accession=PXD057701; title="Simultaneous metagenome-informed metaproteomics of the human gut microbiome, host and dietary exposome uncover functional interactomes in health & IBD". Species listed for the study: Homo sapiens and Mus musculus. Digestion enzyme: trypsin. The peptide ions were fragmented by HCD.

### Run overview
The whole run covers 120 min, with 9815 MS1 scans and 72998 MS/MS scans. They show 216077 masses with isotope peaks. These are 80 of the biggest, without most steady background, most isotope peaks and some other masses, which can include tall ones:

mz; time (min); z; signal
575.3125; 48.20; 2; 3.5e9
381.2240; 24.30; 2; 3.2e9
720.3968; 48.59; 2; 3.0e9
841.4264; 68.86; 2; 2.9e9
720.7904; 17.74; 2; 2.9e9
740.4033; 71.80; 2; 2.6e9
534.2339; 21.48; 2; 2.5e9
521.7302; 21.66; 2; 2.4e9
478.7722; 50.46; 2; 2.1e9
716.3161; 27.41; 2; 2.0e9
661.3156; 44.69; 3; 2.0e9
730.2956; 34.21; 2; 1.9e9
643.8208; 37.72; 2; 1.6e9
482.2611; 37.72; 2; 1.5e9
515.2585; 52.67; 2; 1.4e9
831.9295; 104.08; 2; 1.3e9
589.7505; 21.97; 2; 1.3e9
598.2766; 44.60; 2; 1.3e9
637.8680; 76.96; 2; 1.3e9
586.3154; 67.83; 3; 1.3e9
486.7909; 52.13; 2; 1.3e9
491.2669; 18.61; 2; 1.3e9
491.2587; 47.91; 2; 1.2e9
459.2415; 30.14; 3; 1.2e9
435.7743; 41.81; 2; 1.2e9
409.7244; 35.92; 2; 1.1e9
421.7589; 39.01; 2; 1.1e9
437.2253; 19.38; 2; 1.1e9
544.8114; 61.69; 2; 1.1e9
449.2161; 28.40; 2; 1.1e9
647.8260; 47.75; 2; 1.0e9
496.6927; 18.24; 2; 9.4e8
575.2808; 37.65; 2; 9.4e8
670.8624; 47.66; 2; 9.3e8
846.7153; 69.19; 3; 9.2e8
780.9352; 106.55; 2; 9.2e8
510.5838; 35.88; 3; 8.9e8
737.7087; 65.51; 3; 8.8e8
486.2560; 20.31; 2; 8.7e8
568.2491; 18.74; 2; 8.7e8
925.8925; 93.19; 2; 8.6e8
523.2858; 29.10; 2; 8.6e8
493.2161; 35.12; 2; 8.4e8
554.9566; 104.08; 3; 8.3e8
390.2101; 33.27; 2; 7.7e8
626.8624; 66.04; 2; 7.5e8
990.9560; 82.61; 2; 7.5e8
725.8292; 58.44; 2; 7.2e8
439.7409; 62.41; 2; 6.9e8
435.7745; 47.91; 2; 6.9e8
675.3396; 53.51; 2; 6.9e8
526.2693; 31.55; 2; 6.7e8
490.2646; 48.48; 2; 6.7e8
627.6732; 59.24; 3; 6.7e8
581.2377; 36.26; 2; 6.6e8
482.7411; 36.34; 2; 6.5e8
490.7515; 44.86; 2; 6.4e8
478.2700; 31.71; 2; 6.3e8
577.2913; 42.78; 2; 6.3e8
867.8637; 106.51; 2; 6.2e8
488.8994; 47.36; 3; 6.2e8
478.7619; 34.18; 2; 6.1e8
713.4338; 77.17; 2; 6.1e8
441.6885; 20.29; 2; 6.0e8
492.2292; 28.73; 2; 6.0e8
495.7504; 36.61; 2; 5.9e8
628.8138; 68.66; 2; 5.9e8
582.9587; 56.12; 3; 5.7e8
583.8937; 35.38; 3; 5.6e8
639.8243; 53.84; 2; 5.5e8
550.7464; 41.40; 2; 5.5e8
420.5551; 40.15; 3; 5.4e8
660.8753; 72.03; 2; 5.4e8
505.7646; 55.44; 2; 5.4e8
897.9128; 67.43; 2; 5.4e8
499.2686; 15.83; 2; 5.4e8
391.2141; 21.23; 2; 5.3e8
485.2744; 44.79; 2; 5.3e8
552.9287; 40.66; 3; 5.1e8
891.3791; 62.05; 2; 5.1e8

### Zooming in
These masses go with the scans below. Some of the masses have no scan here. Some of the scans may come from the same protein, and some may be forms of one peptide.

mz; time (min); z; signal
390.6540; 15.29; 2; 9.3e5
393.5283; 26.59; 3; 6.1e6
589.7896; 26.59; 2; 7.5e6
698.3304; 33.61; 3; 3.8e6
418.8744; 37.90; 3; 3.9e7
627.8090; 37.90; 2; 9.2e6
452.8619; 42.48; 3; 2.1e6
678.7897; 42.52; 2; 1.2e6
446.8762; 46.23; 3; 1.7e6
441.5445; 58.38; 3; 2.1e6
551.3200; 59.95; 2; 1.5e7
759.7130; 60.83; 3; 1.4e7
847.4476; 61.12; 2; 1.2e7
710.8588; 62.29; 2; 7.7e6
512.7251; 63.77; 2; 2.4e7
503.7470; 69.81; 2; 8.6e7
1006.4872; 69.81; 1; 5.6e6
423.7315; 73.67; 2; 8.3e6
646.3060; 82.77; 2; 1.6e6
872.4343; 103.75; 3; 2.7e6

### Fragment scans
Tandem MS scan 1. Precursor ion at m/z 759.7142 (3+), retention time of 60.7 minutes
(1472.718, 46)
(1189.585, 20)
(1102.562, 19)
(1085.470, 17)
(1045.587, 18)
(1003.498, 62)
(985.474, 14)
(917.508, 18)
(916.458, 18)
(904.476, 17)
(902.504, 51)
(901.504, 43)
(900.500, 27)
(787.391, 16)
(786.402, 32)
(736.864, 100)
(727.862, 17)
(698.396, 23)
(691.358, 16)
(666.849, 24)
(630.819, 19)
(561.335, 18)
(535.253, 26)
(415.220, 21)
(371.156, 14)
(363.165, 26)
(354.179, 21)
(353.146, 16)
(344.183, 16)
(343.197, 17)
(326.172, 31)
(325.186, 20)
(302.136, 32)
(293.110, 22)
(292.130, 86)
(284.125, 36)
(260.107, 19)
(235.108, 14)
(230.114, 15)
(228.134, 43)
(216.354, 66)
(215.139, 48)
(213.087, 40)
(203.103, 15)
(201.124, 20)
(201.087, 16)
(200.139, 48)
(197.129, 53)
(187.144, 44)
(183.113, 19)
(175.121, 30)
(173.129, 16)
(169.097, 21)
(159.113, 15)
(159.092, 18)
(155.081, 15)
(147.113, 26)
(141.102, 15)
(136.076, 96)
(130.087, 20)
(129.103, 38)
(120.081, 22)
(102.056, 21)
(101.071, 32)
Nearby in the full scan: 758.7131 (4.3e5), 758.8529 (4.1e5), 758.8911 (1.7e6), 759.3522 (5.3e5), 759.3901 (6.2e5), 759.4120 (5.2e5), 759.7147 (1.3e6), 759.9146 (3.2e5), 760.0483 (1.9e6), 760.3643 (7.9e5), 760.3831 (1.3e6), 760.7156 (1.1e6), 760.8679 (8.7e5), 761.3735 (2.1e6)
Marked peaks: 175.121 y1 | 561.335 y5 | 698.396 y6 | 916.458 y8 | 1003.498 y9 | 1102.562 y10 | 1189.585 y11 | 630.819 y12++ | 1472.718 y14 | 736.864 y14++ | 786.402 y15++ | 215.139 b2 | 344.183 b3 | 415.220 b4 | 985.474 y9-H2O | 727.862 y14-H2O++ | 197.129 b2-H2O | 326.172 b3-H2O | 787.391 b7-H2O | 187.144 a2 | 284.125 internal PDA | 302.136 internal TEA | 325.186 internal QVP | 363.165 internal AYQ | 371.156 internal PDAS | 101.071 Imm-Q | 102.056 Imm-E | 136.076 Imm-Y
Candidates:
* LTEAYQVPDASVSSMHTALTR (0.99)
Protein: Acid sphingomyelinase-like phosphodiesterase 3b (Smpdl3b, P58242, Mus musculus)

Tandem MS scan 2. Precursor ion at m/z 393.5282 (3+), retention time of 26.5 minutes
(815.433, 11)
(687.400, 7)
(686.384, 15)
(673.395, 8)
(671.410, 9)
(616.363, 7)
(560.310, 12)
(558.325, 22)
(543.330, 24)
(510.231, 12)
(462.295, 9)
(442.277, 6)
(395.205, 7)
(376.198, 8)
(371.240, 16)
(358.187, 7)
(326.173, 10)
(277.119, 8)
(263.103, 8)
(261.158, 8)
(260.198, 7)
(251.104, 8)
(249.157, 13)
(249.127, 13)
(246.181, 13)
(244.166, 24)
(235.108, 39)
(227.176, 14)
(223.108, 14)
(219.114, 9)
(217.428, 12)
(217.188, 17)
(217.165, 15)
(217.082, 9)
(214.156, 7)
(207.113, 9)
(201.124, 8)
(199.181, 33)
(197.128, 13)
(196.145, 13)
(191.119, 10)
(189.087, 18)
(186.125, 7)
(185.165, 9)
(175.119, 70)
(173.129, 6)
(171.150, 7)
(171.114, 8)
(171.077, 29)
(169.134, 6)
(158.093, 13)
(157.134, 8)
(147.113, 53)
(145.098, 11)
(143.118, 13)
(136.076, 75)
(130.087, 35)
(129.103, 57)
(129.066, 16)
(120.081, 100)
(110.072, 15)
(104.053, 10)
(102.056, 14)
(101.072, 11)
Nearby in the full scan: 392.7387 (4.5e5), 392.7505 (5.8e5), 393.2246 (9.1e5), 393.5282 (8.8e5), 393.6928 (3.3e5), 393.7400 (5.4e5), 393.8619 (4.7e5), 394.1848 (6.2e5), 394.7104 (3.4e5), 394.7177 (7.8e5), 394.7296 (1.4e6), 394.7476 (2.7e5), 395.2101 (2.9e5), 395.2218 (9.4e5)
Marked peaks: 147.113 y1 | 260.198 y2 | 462.295 y4 | 686.384 y6 | 815.433 y7 | 217.082 b2 | 129.103 y1-H2O | 130.087 y1-NH3 | 189.087 a2 | 102.056 Imm-E | 110.072 Imm-H | 120.081 Imm-F
Candidates:
* TDFESHTTLK (0.99)
Protein: C4b-binding protein (C4bpa, P08607, Mus musculus)

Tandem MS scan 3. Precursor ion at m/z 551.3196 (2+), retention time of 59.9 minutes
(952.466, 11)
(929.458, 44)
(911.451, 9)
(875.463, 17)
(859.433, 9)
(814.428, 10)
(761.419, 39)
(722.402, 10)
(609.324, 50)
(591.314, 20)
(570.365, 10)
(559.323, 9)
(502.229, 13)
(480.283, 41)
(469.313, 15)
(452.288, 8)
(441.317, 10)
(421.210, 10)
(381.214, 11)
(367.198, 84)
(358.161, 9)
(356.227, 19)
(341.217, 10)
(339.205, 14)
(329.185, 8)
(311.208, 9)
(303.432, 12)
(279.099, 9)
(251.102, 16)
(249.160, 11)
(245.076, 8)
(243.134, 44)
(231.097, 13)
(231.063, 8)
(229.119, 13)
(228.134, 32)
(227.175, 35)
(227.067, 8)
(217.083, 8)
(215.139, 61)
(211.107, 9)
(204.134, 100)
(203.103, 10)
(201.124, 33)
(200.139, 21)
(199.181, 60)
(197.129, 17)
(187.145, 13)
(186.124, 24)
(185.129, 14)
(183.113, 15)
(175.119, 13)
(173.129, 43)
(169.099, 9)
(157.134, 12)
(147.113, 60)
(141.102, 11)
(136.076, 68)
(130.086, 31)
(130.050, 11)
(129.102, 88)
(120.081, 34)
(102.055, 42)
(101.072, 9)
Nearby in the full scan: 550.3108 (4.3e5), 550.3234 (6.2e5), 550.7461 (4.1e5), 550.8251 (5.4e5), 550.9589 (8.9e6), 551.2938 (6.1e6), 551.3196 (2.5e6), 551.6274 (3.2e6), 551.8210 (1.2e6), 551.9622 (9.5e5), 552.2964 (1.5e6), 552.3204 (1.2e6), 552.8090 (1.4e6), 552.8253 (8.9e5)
Marked peaks: 147.113 y1 | 204.134 y2 | 367.198 y3 | 480.283 y4 | 761.419 y7 | 381.214 y7++ | 875.463 y8 | 227.175 b2 | 341.217 b3 | 129.102 y1-H2O | 130.086 y1-NH3 | 186.124 y2-H2O | 199.181 a2 | 421.210 internal SLYG | 136.076 Imm-Y
Candidates:
* ILNPPSLYGK (0.99)
Protein: 5-hydroxytryptamine receptor 1D (Htr1d, Q61224, Mus musculus)

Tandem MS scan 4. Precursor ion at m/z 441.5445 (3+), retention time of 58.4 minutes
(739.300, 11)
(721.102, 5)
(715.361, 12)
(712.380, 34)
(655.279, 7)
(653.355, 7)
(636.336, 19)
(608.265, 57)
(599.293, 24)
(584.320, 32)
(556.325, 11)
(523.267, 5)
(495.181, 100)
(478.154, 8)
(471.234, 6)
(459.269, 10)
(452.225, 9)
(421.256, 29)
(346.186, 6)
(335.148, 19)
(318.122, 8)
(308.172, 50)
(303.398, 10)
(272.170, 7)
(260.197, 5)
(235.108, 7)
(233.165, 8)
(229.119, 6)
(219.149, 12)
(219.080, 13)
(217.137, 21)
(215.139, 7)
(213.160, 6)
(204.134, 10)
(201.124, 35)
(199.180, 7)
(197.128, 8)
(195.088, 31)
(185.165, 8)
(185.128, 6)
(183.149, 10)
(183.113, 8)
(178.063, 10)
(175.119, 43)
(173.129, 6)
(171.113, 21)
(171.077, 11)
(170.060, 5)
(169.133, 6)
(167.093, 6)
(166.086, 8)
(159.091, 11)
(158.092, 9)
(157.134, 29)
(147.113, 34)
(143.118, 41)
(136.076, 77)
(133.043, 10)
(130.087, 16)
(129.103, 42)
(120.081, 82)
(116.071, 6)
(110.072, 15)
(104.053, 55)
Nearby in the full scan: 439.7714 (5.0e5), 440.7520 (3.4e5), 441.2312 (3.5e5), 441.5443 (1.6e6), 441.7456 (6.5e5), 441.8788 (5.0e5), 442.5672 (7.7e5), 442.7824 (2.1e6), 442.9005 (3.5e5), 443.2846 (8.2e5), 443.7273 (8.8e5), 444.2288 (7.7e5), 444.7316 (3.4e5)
Marked peaks: 175.119 y1 | 335.148 y2 | 495.181 y3 | 608.265 y4 | 739.300 y5 | 195.088 b2 | 308.172 b3 | 421.256 b4 | 584.320 b5 | 715.361 b6 | 158.092 y1-NH3 | 318.122 y2-NH3 | 478.154 y3-NH3 | 167.093 a2 | 556.325 a5 | 104.053 Imm-M | 110.072 Imm-H | 133.043 Imm-C(cam) | 136.076 Imm-Y
Candidates:
* GHLLYMLC[Carbamidomethyl]C[Carbamidomethyl]R (0.99)
Protein: Alpha-defensin 24 (Defa24, Q5G865, Mus musculus) (or a close relative)

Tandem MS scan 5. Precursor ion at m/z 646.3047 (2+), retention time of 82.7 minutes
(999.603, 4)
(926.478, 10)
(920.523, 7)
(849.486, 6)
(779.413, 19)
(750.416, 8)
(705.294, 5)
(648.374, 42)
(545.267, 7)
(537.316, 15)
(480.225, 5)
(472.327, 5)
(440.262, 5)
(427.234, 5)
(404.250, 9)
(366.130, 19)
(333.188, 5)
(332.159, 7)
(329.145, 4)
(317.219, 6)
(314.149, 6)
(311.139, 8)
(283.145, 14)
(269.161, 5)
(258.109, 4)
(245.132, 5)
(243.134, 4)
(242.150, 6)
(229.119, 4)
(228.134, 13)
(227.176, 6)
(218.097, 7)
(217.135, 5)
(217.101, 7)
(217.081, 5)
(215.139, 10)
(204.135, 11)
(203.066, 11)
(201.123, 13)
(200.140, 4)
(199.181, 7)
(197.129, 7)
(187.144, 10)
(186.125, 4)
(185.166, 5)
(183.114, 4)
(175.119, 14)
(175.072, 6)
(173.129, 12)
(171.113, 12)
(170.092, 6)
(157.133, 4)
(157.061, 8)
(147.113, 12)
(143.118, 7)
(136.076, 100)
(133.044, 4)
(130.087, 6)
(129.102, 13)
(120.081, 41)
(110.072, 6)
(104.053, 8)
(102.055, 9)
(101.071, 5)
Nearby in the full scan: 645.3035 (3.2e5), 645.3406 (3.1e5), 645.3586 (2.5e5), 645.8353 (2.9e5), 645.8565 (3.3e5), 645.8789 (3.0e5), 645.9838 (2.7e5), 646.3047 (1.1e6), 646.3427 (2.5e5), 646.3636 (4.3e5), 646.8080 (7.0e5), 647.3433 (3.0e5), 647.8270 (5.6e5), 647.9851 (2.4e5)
Marked peaks: 147.113 y1 | 204.135 y2 | 317.219 y3 | 404.250 y4 | 648.374 y6 | 779.413 y7 | 926.478 y8 | 203.066 b2 | 366.130 b3 | 129.102 y1-H2O | 130.087 y1-NH3 | 186.125 y2-H2O | 175.072 a2 | 143.118 internal IG-CO | 171.113 internal IG | 173.129 internal SI-CO | 183.114 internal SI-H2O | 201.123 internal SI | 283.145 internal YF-CO | 311.139 internal YF | 314.149 internal PFS-H2O | 332.159 internal PFS | 104.053 Imm-M | 120.081 Imm-F | 136.076 Imm-Y
Candidates:
* SDYFMPFSIGK (0.99)
Protein: Cytochrome P450 2C55 (Cyp2c55, Q9D816, Mus musculus)

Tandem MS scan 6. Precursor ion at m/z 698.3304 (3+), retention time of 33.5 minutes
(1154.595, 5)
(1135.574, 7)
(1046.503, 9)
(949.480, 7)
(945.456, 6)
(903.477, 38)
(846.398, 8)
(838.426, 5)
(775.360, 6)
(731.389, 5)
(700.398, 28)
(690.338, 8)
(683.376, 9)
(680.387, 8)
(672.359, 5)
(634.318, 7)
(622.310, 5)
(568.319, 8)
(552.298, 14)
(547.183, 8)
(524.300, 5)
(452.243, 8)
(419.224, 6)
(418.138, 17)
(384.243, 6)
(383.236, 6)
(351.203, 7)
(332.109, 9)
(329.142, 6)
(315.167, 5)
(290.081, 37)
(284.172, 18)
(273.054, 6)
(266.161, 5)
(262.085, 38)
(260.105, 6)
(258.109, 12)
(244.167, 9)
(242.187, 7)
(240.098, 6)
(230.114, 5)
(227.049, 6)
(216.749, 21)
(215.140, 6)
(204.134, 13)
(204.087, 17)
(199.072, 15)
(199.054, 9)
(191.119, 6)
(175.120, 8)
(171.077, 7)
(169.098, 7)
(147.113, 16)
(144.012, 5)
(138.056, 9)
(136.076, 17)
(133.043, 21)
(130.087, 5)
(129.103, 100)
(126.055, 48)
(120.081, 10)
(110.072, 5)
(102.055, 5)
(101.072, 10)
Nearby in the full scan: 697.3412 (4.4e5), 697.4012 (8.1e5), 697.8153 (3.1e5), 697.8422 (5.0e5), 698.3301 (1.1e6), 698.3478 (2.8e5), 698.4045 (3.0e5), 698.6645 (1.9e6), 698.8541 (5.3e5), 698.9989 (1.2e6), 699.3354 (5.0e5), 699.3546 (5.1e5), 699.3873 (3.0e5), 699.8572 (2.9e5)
Marked peaks: 147.113 y1 | 622.310 y4 | 903.477 y7 | 452.243 y7++ | 838.426 y14++ | 290.081 b2 | 418.138 b3 | 547.183 b4 | 129.103 y1-H2O | 130.087 y1-NH3 | 133.043 a1 | 262.085 a2 | 332.109 internal SED | 101.072 Imm-Q | 102.055 Imm-E
Candidates:
* C[Carbamidomethyl]EQEASEDLKPALTGN[HexNAc]K (0.35)
Protein: C4b-binding protein (C4bpa, P08607, Mus musculus), if the peptide is right

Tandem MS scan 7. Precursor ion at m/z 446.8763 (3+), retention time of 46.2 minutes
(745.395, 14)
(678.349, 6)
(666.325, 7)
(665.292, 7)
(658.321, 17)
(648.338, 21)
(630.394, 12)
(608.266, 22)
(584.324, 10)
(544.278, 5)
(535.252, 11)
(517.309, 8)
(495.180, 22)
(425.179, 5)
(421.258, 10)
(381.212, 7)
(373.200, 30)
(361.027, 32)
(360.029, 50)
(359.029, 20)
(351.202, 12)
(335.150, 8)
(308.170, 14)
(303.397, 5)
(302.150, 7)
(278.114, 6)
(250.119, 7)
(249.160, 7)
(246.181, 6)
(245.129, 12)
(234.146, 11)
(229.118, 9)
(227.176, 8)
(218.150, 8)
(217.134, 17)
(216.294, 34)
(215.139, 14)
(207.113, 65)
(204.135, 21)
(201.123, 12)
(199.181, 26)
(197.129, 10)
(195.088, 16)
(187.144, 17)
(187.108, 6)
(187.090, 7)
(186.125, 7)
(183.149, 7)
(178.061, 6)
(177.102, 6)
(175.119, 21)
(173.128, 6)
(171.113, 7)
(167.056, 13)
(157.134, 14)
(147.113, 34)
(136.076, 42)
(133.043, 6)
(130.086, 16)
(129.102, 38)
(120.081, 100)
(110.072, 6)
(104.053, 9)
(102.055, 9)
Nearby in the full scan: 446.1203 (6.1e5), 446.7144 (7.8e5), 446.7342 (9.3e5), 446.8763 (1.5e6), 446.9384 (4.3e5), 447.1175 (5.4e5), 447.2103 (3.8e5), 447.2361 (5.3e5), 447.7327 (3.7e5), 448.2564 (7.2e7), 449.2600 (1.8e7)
Against scan 4, this peptide measures about 16.00 Da heavier. The peaks in common include that scan's b2, b3, b4, b5, y1, y2, y3 and y4.
Marked peaks: 175.119 y1 | 335.150 y2 | 495.180 y3 | 608.266 y4 | 195.088 b2 | 308.170 b3 | 421.258 b4 | 584.324 b5 | 104.053 Imm-M | 110.072 Imm-H | 133.043 Imm-C(cam) | 136.076 Imm-Y
Candidates:
* GHLLYM[Oxidation]LC[Carbamidomethyl]C[Carbamidomethyl]R (0.99)
Protein: Alpha-defensin 24 (Defa24, Q5G865, Mus musculus) (or a close relative)

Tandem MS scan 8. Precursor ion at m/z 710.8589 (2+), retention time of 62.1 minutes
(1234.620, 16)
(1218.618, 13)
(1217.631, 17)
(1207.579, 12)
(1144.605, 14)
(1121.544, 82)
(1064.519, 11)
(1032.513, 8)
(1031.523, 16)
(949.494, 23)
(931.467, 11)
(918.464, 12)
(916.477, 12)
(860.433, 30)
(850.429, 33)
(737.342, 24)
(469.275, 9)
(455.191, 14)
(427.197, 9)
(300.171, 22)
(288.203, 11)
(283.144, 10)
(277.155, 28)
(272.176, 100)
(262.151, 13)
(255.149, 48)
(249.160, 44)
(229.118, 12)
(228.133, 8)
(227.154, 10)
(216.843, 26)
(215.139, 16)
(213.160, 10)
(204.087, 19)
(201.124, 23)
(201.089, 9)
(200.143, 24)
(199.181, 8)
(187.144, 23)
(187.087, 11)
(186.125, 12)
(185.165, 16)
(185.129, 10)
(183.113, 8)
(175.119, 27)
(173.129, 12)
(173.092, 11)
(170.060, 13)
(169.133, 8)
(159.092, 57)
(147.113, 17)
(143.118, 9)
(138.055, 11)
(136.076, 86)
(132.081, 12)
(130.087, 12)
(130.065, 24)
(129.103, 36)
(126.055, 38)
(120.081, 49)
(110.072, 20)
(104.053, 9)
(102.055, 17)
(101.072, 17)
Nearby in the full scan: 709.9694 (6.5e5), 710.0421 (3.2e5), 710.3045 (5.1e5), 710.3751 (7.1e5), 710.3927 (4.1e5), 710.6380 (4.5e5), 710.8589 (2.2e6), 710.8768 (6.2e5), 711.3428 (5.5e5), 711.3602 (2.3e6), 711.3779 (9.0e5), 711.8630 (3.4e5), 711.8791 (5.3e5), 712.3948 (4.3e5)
Marked peaks: 175.119 y1 | 262.151 y2 | 737.342 y5 | 850.429 y6 | 949.494 y7 | 1064.519 y8 | 1121.544 y9 | 1234.620 y10 | 300.171 b2 | 272.176 a2 | 159.092 Imm-W
Candidates:
* WLGDVLSN[HexNAc]ASR (0.70)
* WLGDVLS[HexNAc]NASR (0.15)
These differ only in where the modification sits.
Protein: Acid sphingomyelinase-like phosphodiesterase 3b (Smpdl3b, P58242, Mus musculus)

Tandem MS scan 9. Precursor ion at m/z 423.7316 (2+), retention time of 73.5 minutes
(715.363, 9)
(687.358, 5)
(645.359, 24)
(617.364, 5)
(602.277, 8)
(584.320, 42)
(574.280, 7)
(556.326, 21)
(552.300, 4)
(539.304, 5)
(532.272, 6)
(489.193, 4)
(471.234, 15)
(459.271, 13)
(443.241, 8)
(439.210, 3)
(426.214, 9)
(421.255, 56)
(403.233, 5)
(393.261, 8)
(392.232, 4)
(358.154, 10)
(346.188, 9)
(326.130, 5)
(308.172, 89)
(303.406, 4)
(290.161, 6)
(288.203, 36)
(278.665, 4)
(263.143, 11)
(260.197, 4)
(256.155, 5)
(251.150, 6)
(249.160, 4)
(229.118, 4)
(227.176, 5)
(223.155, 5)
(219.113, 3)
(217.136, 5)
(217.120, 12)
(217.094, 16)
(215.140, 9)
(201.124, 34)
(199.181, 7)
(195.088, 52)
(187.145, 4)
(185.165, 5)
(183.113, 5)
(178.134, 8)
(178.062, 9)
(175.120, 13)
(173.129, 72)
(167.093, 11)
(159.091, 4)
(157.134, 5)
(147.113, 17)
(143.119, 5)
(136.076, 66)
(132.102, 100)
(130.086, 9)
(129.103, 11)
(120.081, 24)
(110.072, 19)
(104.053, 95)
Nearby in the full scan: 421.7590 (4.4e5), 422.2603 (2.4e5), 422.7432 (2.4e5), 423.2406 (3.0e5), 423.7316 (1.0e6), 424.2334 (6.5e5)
Compared with scan 4, the neutral mass is about 476.16 Da lighter. Recurring here: scan 4's b2, b3, b4, b5 and b6. Moved by the same mass: that scan's y4 to 132.102 (y1 here), y5 to 263.143 (y2 here).
Marked peaks: 132.102 y1 | 263.143 y2 | 195.088 b2 | 308.172 b3 | 421.255 b4 | 584.320 b5 | 715.363 b6 | 290.161 b3-H2O | 167.093 a2 | 393.261 a4 | 556.326 a5 | 199.181 internal LL-CO | 223.155 internal HL-CO | 227.176 internal LL | 251.150 internal HL | 104.053 Imm-M | 110.072 Imm-H | 136.076 Imm-Y
Candidates:
* GHLLYML (0.95)
Protein: Alpha-defensin 24 (Defa24, Q5G865, Mus musculus) (or a close relative)

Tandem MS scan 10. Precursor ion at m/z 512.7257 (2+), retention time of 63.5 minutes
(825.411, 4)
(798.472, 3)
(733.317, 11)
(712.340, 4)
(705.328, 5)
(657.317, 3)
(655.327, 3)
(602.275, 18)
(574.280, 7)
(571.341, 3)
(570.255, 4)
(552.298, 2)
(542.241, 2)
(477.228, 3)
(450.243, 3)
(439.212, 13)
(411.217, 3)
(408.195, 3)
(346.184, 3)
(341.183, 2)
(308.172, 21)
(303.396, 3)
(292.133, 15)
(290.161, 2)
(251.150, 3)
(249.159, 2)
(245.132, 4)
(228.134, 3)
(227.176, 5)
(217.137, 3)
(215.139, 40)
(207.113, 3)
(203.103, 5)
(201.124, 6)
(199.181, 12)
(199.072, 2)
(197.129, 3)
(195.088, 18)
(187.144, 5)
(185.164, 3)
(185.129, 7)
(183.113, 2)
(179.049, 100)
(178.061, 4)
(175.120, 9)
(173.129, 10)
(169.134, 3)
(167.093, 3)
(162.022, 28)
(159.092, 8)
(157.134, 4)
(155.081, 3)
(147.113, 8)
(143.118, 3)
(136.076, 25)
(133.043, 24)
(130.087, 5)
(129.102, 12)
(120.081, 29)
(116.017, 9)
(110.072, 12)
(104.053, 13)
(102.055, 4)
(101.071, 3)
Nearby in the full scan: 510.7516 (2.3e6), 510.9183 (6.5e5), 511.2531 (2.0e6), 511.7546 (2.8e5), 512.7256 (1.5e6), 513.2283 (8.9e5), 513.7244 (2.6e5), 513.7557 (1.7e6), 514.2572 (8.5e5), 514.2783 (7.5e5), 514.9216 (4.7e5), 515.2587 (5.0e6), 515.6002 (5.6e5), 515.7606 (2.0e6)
Marked peaks: 179.049 y1 | 292.133 y2 | 195.088 b2 | 308.172 b3 | 439.212 b4 | 602.275 b5 | 733.317 b6 | 290.161 b3-H2O | 167.093 a2 | 411.217 a4 | 574.280 a5 | 217.137 internal LM-CO | 245.132 internal LM | 251.150 internal HL | 408.195 internal LMY | 104.053 Imm-M | 110.072 Imm-H | 133.043 Imm-C(cam) | 136.076 Imm-Y
Candidates:
* GHLMYMLC[Carbamidomethyl] (0.99)
Protein: a variant or close relative of Alpha-defensin 24 (Defa24, Q5G865, Mus musculus)

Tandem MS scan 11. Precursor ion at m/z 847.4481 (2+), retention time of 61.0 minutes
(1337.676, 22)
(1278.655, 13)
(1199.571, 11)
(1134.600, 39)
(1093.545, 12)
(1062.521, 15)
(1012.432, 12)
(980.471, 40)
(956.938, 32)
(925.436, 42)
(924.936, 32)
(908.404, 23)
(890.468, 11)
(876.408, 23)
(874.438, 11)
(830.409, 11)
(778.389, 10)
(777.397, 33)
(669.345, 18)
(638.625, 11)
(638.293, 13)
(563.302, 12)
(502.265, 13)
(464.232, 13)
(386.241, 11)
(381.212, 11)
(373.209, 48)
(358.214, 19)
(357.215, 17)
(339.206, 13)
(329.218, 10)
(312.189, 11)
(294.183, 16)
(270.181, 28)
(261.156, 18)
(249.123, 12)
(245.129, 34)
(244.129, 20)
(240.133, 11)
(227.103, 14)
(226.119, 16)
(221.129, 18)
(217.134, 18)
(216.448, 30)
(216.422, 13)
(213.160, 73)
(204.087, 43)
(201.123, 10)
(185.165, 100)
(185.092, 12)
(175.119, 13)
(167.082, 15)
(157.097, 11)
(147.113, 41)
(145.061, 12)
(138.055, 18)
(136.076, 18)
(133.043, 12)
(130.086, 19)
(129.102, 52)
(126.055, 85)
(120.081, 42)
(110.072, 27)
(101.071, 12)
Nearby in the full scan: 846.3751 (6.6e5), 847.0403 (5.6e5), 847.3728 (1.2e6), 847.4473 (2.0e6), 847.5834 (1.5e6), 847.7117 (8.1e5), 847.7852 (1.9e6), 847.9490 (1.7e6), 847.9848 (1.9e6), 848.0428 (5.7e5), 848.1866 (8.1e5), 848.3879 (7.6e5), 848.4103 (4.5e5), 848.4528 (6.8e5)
Marked peaks: 147.113 y1 | 464.232 y2 | 563.302 y3 | 980.471 y7 | 1093.545 y8 | 1337.676 y10 | 669.345 y10++ | 213.160 b2 | 270.181 b3 | 357.215 b4 | 129.102 y1-H2O | 130.086 y1-NH3 | 339.206 b4-H2O | 185.165 a2 | 329.218 a4 | 226.119 internal VGS-H2O | 244.129 internal VGS | 358.214 internal PFI | 120.081 Imm-F | 133.043 Imm-C(cam)
Candidates:
* LVGSPFIGC[Carbamidomethyl]TVVN[HexNAc]K (0.60)
Protein: C4b-binding protein (C4bpa, P08607, Mus musculus), if the peptide is right

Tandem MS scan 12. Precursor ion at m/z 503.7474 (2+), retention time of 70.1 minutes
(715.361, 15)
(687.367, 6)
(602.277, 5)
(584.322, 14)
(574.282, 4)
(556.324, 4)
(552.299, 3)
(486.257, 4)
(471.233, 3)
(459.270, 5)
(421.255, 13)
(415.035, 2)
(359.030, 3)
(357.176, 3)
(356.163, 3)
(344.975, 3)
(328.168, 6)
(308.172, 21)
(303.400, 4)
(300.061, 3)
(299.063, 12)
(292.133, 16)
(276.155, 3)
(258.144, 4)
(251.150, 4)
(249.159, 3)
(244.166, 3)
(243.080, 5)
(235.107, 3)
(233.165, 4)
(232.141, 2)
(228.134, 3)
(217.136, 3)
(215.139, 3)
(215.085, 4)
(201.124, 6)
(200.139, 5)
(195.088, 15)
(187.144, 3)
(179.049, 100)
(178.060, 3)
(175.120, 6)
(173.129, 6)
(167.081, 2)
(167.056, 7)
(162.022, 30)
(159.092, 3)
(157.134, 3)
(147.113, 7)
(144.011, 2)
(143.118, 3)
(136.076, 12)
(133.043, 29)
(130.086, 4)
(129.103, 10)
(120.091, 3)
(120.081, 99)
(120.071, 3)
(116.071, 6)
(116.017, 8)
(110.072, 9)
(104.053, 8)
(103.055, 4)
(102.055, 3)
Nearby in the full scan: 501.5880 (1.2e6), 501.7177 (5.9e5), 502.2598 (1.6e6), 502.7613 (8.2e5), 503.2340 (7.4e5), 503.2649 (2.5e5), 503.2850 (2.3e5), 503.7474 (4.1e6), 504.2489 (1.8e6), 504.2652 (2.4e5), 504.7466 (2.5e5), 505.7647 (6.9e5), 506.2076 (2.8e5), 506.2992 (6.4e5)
Compared with scan 9, the neutral mass is about 160.03 Da heavier. The peaks in common include that scan's b2, b3, b4, b5 and b6. Moved by the same mass: scan 9's y1 to 292.133 (y2 here).
Marked peaks: 179.049 y1 | 292.133 y2 | 195.088 b2 | 308.172 b3 | 421.255 b4 | 584.322 b5 | 715.361 b6 | 556.324 a5 | 687.367 a6 | 104.053 Imm-M | 110.072 Imm-H | 133.043 Imm-C(cam) | 136.076 Imm-Y
Candidates:
* GHLLYMLC[Carbamidomethyl] (0.99)
Protein: Alpha-defensin 24 (Defa24, Q5G865, Mus musculus) (or a close relative)

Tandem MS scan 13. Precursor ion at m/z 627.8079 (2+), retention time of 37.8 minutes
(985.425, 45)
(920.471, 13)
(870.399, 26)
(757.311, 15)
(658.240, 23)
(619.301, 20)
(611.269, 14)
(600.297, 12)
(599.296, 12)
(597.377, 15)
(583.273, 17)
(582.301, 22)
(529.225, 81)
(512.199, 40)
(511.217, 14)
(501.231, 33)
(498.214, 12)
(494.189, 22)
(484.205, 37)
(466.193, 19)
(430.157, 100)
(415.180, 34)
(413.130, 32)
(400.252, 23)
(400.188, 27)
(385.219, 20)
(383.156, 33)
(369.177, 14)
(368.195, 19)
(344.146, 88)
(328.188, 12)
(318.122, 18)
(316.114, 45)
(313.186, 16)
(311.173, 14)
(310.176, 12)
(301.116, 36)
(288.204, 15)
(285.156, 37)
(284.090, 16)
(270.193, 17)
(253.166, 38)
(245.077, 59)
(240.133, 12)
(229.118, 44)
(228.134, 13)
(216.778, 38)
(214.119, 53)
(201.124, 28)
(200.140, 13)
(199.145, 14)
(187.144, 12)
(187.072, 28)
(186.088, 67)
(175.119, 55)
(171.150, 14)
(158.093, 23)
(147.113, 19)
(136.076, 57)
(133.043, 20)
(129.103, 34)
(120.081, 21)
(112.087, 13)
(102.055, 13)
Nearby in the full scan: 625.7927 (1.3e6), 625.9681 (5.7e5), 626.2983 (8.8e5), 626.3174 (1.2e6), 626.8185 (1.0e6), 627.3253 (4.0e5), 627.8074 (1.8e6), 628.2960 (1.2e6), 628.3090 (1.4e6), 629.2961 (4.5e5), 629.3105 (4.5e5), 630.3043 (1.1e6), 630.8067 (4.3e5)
Marked peaks: 175.119 y1 | 498.214 y3 | 658.240 y4 | 757.311 y5 | 870.399 y6 | 985.425 y7 | 270.193 b2 | 385.219 b3 | 597.377 b5 | 920.471 b7 | 158.093 y1-NH3 | 318.122 y2-NH3 | 253.166 b2-NH3 | 368.195 b3-NH3 | 619.301 precursor-NH3++ | 328.188 internal DLV | 112.087 Imm-R-NH3 | 133.043 Imm-C(cam) | 136.076 Imm-Y
Candidates:
* LRDLVC[Carbamidomethyl]YC[Carbamidomethyl]R (0.99)
Protein: Alpha-defensin 24 (Defa24, Q5G865, Mus musculus) (or a close relative)

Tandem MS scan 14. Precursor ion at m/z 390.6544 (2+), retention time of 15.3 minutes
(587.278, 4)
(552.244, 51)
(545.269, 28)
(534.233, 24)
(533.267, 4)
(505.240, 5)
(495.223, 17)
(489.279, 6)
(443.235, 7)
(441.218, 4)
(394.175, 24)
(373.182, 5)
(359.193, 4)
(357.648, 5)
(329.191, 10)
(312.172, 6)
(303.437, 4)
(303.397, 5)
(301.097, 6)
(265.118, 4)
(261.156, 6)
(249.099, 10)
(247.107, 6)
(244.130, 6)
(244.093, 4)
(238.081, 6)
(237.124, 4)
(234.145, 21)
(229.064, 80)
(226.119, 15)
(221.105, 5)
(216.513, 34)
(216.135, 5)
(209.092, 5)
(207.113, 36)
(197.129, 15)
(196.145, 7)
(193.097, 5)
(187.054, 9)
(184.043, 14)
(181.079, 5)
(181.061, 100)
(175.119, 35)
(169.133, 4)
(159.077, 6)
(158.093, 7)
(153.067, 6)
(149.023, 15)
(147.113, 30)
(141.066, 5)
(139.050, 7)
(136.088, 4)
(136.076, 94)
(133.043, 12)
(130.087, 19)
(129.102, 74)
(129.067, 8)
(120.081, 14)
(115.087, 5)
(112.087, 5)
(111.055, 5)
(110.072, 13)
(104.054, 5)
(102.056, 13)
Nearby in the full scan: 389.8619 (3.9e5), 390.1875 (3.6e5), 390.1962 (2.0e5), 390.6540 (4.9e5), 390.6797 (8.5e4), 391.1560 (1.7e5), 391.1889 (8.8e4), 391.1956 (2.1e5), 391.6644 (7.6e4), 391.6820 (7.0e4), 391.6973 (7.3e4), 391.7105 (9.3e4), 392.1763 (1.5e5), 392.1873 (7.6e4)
Marked peaks: 147.113 y1 | 234.145 y2 | 394.175 y3 | 495.223 y4 | 552.244 y5 | 229.064 b2 | 129.102 y1-H2O | 130.087 y1-NH3 | 216.135 y2-H2O | 534.233 y5-H2O | 104.054 Imm-M | 133.043 Imm-C(cam)
Candidates:
* MN[Ammonia-loss]GTC[Carbamidomethyl]SK (0.75)
Protein: Alpha-defensin 24 (Defa24, Q5G865, Mus musculus), if the peptide is right

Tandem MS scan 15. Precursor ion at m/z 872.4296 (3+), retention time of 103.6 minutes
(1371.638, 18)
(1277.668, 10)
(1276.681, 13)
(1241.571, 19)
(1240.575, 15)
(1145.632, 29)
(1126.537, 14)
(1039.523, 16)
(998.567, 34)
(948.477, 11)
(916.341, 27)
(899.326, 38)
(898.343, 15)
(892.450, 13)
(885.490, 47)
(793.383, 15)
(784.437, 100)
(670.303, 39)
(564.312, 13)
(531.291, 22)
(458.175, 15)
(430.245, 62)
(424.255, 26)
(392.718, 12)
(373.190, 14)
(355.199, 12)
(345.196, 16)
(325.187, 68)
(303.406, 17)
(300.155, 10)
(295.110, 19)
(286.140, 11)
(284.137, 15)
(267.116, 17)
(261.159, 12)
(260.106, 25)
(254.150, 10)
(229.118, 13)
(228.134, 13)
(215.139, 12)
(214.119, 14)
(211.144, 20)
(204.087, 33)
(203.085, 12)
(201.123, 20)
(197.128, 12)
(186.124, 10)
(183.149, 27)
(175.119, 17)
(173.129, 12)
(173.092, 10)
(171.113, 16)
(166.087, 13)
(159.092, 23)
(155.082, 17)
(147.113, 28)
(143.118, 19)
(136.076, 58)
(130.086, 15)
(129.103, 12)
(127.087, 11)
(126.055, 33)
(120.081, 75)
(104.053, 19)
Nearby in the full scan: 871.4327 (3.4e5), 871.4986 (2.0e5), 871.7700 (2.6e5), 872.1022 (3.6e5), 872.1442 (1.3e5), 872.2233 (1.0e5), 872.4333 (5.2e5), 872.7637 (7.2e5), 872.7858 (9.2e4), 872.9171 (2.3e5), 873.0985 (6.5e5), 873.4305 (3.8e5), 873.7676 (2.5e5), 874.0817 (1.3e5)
Marked peaks: 147.113 y1 | 430.245 y3 | 531.291 y4 | 784.437 y7 | 392.718 y7++ | 885.490 y8 | 998.567 y9 | 1145.632 y10 | 1276.681 y11 | 295.110 b2 | 458.175 b3 | 916.341 b8 | 129.103 y1-H2O | 130.086 y1-NH3 | 564.312 y10-H2O++ | 898.343 b8-H2O | 899.326 b8-NH3 | 267.116 a2 | 127.087 internal PG-CO | 155.082 internal PG | 173.129 internal VT-CO | 183.149 internal PI-CO | 186.124 internal NV-CO | 197.128 internal LT-H2O | 201.123 internal VT | 211.144 internal PI | 214.119 internal NV | 215.139 internal LT | 228.134 internal IN | 254.150 internal PGV | 261.159 internal FL | 284.137 internal PW | 325.187 internal PIN | 355.199 internal TPGV | 424.255 internal PINV | 104.053 Imm-M | 120.081 Imm-F | 136.076 Imm-Y | 159.092 Imm-W
Candidates:
* M[Oxidation]FYDNTGAPINVMFLTPGVTPWK (0.99)
Protein: Acid sphingomyelinase-like phosphodiesterase 3b (Smpdl3b, P58242, Mus musculus)

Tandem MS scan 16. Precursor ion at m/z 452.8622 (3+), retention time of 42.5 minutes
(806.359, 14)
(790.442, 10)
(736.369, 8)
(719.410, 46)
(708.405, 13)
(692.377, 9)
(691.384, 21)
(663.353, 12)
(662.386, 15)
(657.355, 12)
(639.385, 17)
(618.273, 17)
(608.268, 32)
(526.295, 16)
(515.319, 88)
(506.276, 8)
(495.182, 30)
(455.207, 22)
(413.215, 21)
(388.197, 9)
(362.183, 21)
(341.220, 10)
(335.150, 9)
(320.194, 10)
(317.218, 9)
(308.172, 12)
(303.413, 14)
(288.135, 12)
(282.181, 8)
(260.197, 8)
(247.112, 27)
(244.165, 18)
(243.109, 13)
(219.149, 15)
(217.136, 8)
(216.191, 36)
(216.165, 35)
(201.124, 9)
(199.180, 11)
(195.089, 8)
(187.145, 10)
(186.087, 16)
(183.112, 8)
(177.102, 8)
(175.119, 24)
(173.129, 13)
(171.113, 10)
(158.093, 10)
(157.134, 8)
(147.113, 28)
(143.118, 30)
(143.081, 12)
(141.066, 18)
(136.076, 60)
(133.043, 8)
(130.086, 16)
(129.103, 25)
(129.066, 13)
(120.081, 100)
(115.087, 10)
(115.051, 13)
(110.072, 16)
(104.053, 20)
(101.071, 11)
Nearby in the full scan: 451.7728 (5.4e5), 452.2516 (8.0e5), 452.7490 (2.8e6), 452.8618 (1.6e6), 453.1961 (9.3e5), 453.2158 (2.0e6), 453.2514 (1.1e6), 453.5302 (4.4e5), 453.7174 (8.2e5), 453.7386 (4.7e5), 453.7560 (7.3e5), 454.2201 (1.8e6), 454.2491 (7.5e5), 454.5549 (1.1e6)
Marked peaks: 175.119 y1 | 335.150 y2 | 495.182 y3 | 608.268 y4 | 195.089 b2 | 308.172 b3 | 455.207 b4 | 618.273 b5 | 158.093 y1-NH3 | 104.053 Imm-M | 110.072 Imm-H | 133.043 Imm-C(cam) | 136.076 Imm-Y
Candidates:
* GHLM[Oxidation]YMLC[Carbamidomethyl]C[Carbamidomethyl]R (0.98)
Protein: a variant or close relative of Alpha-defensin 24 (Defa24, Q5G865, Mus musculus)

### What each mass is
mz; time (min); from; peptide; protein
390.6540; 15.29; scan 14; MN[Ammonia-loss]GTC[Carbamidomethyl]SK (uncertain); Defa24, if the peptide is right
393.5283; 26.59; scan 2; TDFESHTTLK; C4bpa
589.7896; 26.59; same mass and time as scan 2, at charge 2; TDFESHTTLK; C4bpa
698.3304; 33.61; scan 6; C[Carbamidomethyl]EQEASEDLKPALTGN[HexNAc]K (only a guess); C4bpa, if the peptide is right
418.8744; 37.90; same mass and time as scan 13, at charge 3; LRDLVC[Carbamidomethyl]YC[Carbamidomethyl]R; Defa24 (or a close relative)
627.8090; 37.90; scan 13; LRDLVC[Carbamidomethyl]YC[Carbamidomethyl]R; Defa24 (or a close relative)
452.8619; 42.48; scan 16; GHLM[Oxidation]YMLC[Carbamidomethyl]C[Carbamidomethyl]R; a variant or close relative of Defa24
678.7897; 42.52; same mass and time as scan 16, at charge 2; GHLM[Oxidation]YMLC[Carbamidomethyl]C[Carbamidomethyl]R; a variant or close relative of Defa24
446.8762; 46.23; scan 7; GHLLYM[Oxidation]LC[Carbamidomethyl]C[Carbamidomethyl]R; Defa24 (or a close relative)
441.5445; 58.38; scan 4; GHLLYMLC[Carbamidomethyl]C[Carbamidomethyl]R; Defa24 (or a close relative)
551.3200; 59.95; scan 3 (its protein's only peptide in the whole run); ILNPPSLYGK; Htr1d (rests on one peptide)
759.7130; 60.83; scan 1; LTEAYQVPDASVSSMHTALTR; Smpdl3b
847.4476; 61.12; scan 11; LVGSPFIGC[Carbamidomethyl]TVVN[HexNAc]K (uncertain); C4bpa, if the peptide is right
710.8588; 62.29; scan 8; WLGDVLSN[HexNAc]ASR (site uncertain); Smpdl3b
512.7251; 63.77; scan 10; GHLMYMLC[Carbamidomethyl]; a variant or close relative of Defa24
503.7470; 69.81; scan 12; GHLLYMLC[Carbamidomethyl]; Defa24 (or a close relative)
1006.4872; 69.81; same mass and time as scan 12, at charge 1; GHLLYMLC[Carbamidomethyl]; Defa24 (or a close relative)
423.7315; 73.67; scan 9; GHLLYML; Defa24 (or a close relative)
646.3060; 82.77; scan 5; SDYFMPFSIGK; Cyp2c55
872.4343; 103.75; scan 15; M[Oxidation]FYDNTGAPINVMFLTPGVTPWK; Smpdl3b

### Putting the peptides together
- Scans 1, 8 and 15: 3 peptides of Acid sphingomyelinase-like phosphodiesterase 3b (Smpdl3b, P58242, Mus musculus). These scans cover residues 216-226, 285-307 and 361-381 of its 456 residues.
- Scans 4, 7, 9, 10, 12, 13 and 16: 6 peptides of Alpha-defensin 24 (Defa24, Q5G865, Mus musculus) or of its close relatives. Scan 14 may belong here too.